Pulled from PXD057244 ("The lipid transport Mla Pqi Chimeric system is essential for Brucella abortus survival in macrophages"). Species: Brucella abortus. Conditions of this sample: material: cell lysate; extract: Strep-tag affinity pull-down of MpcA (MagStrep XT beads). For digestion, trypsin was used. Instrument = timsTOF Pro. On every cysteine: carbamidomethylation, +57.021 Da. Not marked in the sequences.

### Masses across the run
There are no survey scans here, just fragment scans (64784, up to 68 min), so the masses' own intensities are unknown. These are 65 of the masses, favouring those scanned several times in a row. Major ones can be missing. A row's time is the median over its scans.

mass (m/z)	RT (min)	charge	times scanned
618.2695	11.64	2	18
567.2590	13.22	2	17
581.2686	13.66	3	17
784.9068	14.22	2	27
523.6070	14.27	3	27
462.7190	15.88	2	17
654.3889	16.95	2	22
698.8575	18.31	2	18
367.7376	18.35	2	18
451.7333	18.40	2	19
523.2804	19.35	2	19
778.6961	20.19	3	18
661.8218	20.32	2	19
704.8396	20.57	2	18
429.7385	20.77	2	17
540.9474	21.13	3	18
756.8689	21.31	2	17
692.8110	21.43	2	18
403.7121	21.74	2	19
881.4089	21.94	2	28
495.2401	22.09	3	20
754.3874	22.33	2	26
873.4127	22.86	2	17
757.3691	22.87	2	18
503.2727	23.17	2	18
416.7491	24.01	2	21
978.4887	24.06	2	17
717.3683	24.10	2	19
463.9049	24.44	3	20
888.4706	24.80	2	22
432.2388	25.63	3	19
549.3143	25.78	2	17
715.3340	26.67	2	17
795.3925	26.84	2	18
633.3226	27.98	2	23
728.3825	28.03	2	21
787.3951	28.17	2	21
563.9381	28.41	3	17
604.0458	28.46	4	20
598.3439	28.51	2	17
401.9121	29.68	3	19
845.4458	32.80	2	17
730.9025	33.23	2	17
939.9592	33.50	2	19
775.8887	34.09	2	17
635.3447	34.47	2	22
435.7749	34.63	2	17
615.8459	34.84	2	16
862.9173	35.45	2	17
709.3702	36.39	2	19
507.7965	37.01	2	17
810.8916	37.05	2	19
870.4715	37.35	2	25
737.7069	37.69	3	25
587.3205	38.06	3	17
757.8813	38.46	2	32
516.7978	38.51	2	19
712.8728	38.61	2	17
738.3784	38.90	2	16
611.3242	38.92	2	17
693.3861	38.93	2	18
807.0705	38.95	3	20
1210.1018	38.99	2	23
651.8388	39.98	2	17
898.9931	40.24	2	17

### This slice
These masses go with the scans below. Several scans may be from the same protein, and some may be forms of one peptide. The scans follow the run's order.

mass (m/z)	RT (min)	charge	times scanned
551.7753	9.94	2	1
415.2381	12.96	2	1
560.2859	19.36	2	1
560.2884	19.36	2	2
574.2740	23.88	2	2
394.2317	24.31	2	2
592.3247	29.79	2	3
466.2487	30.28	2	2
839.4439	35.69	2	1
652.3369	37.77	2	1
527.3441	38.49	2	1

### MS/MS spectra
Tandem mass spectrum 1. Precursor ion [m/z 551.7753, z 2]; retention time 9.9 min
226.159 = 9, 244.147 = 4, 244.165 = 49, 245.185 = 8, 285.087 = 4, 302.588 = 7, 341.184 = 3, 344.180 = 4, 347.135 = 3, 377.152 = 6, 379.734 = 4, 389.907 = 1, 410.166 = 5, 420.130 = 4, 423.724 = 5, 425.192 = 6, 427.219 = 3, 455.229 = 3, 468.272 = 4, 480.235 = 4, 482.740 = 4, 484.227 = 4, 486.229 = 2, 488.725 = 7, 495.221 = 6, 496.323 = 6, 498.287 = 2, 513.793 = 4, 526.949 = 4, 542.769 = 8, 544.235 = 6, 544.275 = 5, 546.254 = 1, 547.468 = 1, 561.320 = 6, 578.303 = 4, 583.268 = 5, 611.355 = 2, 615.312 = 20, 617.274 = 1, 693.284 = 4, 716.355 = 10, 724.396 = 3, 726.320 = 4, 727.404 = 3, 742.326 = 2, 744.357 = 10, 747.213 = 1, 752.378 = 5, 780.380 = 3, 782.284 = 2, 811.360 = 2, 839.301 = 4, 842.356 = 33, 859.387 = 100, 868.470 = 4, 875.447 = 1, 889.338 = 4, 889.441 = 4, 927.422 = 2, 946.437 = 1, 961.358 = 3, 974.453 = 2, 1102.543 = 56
Best match: (pyro)-QIVAAYDDPK
Estimated confidence: tentative
Lower-ranked matches: none close
From: N5-carboxyaminoimidazole ribonucleotide synthase (purK, Q57BD6), if the peptide is right
Peak assignments:
m/z 244.165: y2
m/z 341.184: y3-H2O
m/z 542.769: prec-H2O^2
m/z 744.357: b7
m/z 842.356: b8-NH3
m/z 859.387: b8
m/z 1102.543: prec

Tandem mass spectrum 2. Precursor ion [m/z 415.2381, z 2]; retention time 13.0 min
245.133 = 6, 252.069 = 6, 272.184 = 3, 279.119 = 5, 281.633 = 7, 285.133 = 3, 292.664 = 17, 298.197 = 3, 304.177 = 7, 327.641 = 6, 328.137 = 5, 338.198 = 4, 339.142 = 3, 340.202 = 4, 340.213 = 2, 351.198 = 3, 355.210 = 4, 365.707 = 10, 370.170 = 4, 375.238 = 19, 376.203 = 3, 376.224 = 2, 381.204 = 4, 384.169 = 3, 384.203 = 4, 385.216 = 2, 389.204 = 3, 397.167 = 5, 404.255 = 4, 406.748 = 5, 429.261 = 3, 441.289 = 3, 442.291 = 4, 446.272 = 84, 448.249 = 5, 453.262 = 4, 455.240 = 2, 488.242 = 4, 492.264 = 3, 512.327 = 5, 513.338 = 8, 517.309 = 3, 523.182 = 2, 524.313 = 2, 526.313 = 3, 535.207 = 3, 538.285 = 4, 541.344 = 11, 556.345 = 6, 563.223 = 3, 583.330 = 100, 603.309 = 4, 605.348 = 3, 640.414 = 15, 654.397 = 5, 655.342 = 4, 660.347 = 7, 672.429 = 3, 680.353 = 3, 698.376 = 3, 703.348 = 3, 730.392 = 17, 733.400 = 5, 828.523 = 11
Best match: VFHAISR
Estimated confidence: fairly confident
Lower-ranked matches: none close
From: Transcriptional regulator, MarR family (BruAb2_0752, Q577N0)
Peak assignments:
m/z 285.133: internal FH
m/z 365.707: y6^2
m/z 375.238: y3
m/z 384.203: b3
m/z 446.272: y4
m/z 455.240: b4
m/z 583.330: y5
m/z 730.392: y6

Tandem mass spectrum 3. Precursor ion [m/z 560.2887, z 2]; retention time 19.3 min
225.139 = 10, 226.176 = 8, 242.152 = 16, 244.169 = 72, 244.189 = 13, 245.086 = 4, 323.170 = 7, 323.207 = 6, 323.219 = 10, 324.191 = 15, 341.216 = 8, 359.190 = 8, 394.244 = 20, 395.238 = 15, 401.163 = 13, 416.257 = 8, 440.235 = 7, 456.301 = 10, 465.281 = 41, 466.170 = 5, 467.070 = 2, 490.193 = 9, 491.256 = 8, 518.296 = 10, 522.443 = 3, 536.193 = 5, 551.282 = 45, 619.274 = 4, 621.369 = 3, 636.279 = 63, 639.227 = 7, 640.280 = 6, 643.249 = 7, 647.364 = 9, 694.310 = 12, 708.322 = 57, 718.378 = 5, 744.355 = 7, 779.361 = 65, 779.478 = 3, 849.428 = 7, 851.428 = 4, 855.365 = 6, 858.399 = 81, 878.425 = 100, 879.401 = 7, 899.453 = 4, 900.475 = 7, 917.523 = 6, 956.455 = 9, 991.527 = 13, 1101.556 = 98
Best match: QIVAAYDDPK
Estimated confidence: confident
Lower-ranked matches: none close
From: N5-carboxyaminoimidazole ribonucleotide synthase (purK, Q57BD6)
Peak assignments:
m/z 242.152: b2
m/z 244.169: y2
m/z 323.207: b3-H2O
m/z 324.191: b3-NH3
m/z 341.216: b3
m/z 359.190: y3
m/z 394.244: b4-H2O
m/z 465.281: b5-H2O
m/z 551.282: prec-H2O^2
m/z 619.274: y5-H2O
m/z 708.322: y6
m/z 744.355: b7-NH3
m/z 779.361: y7
m/z 858.399: b8-H2O
m/z 878.425: y8
m/z 956.455: b9-NH3
m/z 991.527: y9

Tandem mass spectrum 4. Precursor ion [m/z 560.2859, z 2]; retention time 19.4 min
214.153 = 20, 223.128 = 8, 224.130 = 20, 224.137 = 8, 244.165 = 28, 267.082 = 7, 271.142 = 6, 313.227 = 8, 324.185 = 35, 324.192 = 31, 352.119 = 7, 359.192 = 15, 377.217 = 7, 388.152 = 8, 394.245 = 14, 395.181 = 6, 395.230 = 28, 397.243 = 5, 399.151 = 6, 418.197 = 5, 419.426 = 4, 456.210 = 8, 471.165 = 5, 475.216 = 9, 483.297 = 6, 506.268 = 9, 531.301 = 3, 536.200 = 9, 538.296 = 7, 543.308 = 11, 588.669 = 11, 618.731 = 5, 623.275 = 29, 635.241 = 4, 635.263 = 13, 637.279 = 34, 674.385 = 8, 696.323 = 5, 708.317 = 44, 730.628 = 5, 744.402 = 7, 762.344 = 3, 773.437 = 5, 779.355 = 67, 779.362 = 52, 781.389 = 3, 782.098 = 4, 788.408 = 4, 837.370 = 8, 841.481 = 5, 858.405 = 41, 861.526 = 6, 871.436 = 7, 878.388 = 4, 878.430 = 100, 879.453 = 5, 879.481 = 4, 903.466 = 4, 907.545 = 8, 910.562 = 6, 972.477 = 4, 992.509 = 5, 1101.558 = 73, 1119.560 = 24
The same precursor as scan 3 and at about the same time. The peaks in common include that scan's y2, y3, y6, y7 and y8.
Best match: QIVAAYDDPK
Estimated confidence: confident
Lower-ranked matches: none close
From: N5-carboxyaminoimidazole ribonucleotide synthase (purK, Q57BD6)
Peak assignments:
m/z 214.153: a2
m/z 224.137: b2-H2O
m/z 244.165: y2
m/z 324.192: b3-NH3
m/z 359.192: y3
m/z 394.245: b4-H2O
m/z 395.230: b4-NH3
m/z 456.210: y4-H2O
m/z 637.279: y5
m/z 708.317: y6
m/z 779.355: y7
m/z 878.430: y8
m/z 1119.560: prec

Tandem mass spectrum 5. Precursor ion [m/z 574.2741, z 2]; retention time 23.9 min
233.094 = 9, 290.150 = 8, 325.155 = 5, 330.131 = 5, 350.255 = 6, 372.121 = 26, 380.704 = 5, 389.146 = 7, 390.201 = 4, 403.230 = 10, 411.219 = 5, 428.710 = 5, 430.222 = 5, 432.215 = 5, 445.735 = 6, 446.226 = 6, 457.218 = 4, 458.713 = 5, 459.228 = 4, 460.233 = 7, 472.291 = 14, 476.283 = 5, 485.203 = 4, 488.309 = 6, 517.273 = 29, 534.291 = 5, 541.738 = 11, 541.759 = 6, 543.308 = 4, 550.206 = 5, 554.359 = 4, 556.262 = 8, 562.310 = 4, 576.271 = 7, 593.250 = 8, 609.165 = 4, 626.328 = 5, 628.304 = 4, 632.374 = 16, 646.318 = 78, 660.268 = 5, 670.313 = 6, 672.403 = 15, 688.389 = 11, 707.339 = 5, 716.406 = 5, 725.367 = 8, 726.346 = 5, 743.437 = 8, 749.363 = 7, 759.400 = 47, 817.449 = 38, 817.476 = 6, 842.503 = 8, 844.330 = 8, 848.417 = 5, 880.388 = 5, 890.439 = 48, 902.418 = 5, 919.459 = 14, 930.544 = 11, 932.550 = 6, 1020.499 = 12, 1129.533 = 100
Best match: QEMLENIDR
Estimated confidence: confident
Lower-ranked matches: none close
From: Transcriptional regulator, MarR family (BruAb2_0752, Q577N0)
Peak assignments:
m/z 290.150: y2
m/z 372.121: b3-NH3
m/z 389.146: b3
m/z 403.230: y3
m/z 485.203: b4-NH3
m/z 517.273: y4
m/z 628.304: y5-H2O
m/z 646.318: y5
m/z 759.400: y6
m/z 890.439: y7

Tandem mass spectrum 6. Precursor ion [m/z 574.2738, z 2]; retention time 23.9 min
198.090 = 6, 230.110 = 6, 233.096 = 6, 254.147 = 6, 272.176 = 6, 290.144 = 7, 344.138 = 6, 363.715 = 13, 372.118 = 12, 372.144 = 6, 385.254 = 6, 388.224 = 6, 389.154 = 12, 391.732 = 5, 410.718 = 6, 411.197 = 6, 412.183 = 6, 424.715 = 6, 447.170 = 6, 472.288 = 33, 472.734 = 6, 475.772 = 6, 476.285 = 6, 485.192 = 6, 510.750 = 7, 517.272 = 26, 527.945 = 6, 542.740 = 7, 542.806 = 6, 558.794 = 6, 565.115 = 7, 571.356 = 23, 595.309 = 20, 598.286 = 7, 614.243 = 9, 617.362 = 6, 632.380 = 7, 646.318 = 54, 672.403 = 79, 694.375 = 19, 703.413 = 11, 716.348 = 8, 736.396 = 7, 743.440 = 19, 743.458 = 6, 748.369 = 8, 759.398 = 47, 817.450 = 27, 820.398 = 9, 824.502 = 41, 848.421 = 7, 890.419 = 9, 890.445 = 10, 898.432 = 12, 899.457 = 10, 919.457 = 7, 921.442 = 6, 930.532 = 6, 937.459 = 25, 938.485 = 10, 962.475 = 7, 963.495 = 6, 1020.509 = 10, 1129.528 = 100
Same precursor as scan 5 and at about the same time. The peaks in common include scan 5's b3, y2, y4, y5, y6 and y7.
Best match: QEMLENIDR
Estimated confidence: confident
Lower-ranked matches: none close
From: Transcriptional regulator, MarR family (BruAb2_0752, Q577N0)
Peak assignments:
m/z 230.110: a2
m/z 290.144: y2
m/z 372.118: b3-NH3
m/z 389.154: b3
m/z 517.272: y4
m/z 614.243: b5-NH3
m/z 646.318: y5
m/z 759.398: y6
m/z 890.445: y7

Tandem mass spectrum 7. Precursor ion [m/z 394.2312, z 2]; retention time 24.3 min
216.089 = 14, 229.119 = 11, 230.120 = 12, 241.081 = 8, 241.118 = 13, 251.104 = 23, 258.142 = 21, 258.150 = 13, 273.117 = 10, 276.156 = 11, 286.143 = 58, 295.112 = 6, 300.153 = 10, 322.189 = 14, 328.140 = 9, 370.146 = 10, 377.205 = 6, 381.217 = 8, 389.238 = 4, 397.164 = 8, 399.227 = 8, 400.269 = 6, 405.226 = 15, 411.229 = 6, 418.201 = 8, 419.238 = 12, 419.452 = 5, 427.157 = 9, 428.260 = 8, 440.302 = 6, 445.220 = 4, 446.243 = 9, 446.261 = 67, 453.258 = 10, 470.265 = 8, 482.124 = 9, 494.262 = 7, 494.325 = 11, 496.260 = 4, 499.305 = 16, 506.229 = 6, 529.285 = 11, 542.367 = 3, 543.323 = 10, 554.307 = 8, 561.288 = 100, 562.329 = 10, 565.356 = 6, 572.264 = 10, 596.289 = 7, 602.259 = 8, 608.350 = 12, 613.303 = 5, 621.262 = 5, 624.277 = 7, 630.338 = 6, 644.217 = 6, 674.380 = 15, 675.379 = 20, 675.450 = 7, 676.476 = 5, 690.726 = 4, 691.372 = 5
Best match: LLDGLEK
Estimated confidence: confident
Lower-ranked matches: none close
From: Transcriptional regulator, MarR family (BruAb2_0752, Q577N0)
Peak assignments:
m/z 258.142: y2-H2O
m/z 276.156: y2
m/z 381.217: b4-H2O
m/z 389.238: y3
m/z 399.227: b4
m/z 446.261: y4
m/z 561.288: y5
m/z 674.380: y6

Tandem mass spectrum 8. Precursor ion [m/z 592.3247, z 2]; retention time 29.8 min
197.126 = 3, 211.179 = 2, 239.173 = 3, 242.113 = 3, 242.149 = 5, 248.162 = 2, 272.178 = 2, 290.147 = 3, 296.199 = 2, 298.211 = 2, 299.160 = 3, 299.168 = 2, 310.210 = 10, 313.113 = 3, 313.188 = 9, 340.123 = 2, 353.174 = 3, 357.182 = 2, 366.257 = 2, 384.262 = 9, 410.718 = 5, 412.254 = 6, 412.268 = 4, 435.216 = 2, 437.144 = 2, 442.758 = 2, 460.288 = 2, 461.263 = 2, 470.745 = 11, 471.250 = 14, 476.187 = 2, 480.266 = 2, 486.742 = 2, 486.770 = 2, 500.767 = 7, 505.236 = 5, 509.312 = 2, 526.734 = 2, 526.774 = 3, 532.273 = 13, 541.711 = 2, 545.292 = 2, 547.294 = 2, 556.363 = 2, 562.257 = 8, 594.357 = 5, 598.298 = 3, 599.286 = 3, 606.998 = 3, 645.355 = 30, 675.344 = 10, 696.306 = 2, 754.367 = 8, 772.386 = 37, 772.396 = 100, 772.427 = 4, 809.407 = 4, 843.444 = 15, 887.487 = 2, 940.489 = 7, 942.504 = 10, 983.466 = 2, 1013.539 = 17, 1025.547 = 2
Best match: AVAGLPLGNTDR
Estimated confidence: confident
Lower-ranked matches: none close
From: N5-carboxyaminoimidazole ribonucleotide synthase (purK, Q57BD6)
Peak assignments:
m/z 242.149: b3
m/z 290.147: y2
m/z 299.168: b4
m/z 384.262: a5
m/z 412.254: b5
m/z 505.236: y4
m/z 509.312: b6
m/z 562.257: y5
m/z 675.344: y6
m/z 772.396: y7
m/z 942.504: y9
m/z 1013.539: y10

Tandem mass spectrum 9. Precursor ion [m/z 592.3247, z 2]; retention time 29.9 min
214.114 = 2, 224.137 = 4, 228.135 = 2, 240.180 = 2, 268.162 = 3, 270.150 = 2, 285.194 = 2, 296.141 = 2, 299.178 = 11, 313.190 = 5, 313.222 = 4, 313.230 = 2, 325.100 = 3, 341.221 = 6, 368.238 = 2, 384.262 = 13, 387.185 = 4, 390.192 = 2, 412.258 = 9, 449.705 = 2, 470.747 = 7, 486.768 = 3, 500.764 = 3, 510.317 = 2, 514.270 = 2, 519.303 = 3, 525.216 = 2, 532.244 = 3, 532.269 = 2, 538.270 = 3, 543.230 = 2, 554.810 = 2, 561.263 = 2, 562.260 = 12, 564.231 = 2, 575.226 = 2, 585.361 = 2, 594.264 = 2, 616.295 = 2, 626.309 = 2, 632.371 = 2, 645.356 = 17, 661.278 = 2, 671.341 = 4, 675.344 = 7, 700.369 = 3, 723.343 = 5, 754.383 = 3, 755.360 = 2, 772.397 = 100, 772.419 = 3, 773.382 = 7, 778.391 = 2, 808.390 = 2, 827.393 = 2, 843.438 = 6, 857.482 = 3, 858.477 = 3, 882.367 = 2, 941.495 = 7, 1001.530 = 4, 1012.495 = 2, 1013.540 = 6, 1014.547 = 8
The same precursor as scan 8 and at about the same time. Recurring here: that scan's b5, y5, y6, y7 and y10.
Best match: AVAGLPLGNTDR
Estimated confidence: fairly confident
Lower-ranked matches: none close
From: N5-carboxyaminoimidazole ribonucleotide synthase (purK, Q57BD6)
Peak assignments:
m/z 224.137: b3-H2O
m/z 228.135: internal VAG
m/z 341.221: internal VAGL
m/z 384.262: a5
m/z 412.258: b5
m/z 562.260: y5
m/z 675.344: y6
m/z 754.383: y7-H2O
m/z 772.397: y7
m/z 1013.540: y10
m/z 1014.547: y10 isotope

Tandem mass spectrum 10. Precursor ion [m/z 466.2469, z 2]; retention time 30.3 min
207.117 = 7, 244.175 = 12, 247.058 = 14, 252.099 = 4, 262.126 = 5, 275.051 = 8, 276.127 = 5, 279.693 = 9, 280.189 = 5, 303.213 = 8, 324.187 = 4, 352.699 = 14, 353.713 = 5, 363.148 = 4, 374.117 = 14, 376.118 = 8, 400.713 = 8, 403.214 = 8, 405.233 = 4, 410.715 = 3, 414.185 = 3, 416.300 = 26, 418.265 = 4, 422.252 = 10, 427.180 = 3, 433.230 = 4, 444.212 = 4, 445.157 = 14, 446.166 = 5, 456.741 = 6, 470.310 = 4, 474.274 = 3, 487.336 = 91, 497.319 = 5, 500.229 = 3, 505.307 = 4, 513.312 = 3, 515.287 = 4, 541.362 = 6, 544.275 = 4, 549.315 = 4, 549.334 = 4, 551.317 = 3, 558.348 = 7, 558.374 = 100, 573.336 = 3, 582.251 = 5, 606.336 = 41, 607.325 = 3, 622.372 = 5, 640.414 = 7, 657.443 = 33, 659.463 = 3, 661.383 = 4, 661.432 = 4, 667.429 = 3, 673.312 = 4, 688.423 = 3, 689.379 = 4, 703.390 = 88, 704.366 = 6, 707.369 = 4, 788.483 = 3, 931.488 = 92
Best match: no confident match

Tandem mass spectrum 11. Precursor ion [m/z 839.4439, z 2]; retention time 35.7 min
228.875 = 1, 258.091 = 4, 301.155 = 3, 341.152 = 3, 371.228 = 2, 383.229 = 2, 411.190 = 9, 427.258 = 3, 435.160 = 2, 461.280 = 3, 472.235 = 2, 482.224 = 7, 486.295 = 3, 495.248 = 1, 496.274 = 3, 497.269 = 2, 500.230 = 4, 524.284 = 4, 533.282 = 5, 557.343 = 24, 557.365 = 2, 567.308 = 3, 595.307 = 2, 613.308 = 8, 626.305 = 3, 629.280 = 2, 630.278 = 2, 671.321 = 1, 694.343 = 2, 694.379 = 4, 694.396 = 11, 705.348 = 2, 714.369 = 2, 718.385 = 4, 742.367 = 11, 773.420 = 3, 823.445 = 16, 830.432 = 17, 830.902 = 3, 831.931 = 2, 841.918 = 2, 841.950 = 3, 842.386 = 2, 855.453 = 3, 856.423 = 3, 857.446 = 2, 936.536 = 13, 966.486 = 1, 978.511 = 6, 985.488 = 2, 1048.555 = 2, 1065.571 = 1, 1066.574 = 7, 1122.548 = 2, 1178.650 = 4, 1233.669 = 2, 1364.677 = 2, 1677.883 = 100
Best match: ELADALEIEHPSVVR
Estimated confidence: confident
Lower-ranked matches: none close
From: Transcriptional regulator, MarR family (BruAb2_0752, Q577N0)
Peak assignments:
m/z 383.229: internal PSVV
m/z 411.190: b4-H2O
m/z 427.258: internal ALEI
m/z 482.224: b5-H2O
m/z 500.230: b5
m/z 524.284: y9-H2O^2
m/z 533.282: y9^2
m/z 557.343: y5
m/z 595.307: b6-H2O
m/z 613.308: b6
m/z 694.396: y6
m/z 714.369: a7
m/z 718.385: y13^2
m/z 742.367: b7
m/z 823.445: y7
m/z 830.432: prec-H2O^2
m/z 855.453: b8
m/z 936.536: y8
m/z 966.486: b9-H2O
m/z 1048.555: y9-NH3
m/z 1065.571: y9
m/z 1178.650: y10
m/z 1677.883: prec

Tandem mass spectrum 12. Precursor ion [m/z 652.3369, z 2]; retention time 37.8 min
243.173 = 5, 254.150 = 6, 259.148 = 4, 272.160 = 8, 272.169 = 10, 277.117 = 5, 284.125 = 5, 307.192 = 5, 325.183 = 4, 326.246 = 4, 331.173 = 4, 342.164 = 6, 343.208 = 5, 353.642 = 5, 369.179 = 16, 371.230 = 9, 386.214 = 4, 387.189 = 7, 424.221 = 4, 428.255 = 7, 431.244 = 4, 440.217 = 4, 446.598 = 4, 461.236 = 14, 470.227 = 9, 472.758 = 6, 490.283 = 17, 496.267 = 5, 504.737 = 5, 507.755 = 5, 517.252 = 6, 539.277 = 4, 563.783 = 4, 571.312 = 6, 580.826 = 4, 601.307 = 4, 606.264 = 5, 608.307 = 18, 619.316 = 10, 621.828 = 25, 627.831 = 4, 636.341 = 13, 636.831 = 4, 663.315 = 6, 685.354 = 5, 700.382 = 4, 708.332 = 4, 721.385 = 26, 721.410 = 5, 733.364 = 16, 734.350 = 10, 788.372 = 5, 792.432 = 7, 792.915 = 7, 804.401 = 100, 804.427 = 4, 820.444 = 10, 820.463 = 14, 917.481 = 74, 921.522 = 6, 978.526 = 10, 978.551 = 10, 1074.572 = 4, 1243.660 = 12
Best match: DGTLLANEFAPR
Estimated confidence: confident
Lower-ranked matches: none close
From: N5-carboxyaminoimidazole ribonucleotide synthase (purK, Q57BD6)
Peak assignments:
m/z 254.150: internal GTL-H2O
m/z 272.160: internal GTL
m/z 272.169: y2
m/z 277.117: internal EF
m/z 343.208: y3
m/z 369.179: b4-H2O
m/z 387.189: b4
m/z 490.283: y4
m/z 571.312: b6
m/z 601.307: y5-H2O
m/z 619.316: y5
m/z 685.354: b7
m/z 733.364: y6
m/z 804.401: y7
m/z 917.481: y8

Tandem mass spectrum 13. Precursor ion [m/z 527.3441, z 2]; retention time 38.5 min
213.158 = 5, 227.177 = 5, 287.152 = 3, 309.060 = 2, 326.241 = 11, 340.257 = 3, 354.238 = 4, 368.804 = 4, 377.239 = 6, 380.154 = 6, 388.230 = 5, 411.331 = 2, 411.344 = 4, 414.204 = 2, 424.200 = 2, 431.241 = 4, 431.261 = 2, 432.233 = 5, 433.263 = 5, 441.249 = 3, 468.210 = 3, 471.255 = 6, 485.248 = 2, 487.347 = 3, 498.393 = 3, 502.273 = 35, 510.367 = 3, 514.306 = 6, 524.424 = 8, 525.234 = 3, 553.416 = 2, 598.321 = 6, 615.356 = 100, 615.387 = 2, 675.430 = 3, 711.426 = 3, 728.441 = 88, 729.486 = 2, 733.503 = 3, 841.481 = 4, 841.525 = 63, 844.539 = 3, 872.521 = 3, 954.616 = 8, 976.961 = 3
Best match: VLLLLAQQR
Estimated confidence: confident
Lower-ranked matches: none close
From: Transcriptional regulator, MarR family (BruAb2_0752, Q577N0)
Peak assignments:
m/z 213.158: b2
m/z 227.177: internal LL
m/z 326.241: b3
m/z 340.257: internal LLL
m/z 414.204: y3-NH3
m/z 431.241: y3
m/z 485.248: y4-NH3
m/z 502.273: y4
m/z 598.321: y5-NH3
m/z 615.356: y5
m/z 711.426: y6-NH3
m/z 728.441: y6
m/z 733.503: b7-H2O
m/z 841.525: y7
m/z 954.616: y8

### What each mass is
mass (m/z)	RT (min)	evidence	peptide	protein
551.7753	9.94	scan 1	(pyro)-QIVAAYDDPK (only a guess)	purK, if the peptide is right
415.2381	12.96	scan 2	VFHAISR	Transcriptional regulator, MarR family (Q577N0)
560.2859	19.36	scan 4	QIVAAYDDPK	purK
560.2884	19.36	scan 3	QIVAAYDDPK	purK
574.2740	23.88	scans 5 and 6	QEMLENIDR	Transcriptional regulator, MarR family (Q577N0)
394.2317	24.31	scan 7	LLDGLEK	Transcriptional regulator, MarR family (Q577N0)
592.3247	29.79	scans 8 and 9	AVAGLPLGNTDR	purK
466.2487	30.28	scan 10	unlabelled	-
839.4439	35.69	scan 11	ELADALEIEHPSVVR	Transcriptional regulator, MarR family (Q577N0)
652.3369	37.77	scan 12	DGTLLANEFAPR	purK
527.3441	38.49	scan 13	VLLLLAQQR	Transcriptional regulator, MarR family (Q577N0)

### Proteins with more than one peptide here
- Scans 2, 5, 6, 7, 11 and 13: 5 peptides of Transcriptional regulator, MarR family (BruAb2_0752, Q577N0). These scans cover residues 53-61, 67-88, 128-136 and 145-151 of its 162 residues.
- Scans 3, 4, 8, 9 and 12: 3 peptides of N5-carboxyaminoimidazole ribonucleotide synthase (purK, Q57BD6). These scans cover residues 53-62, 264-275 and 298-309 of its 362 residues. Scan 1 may belong here too.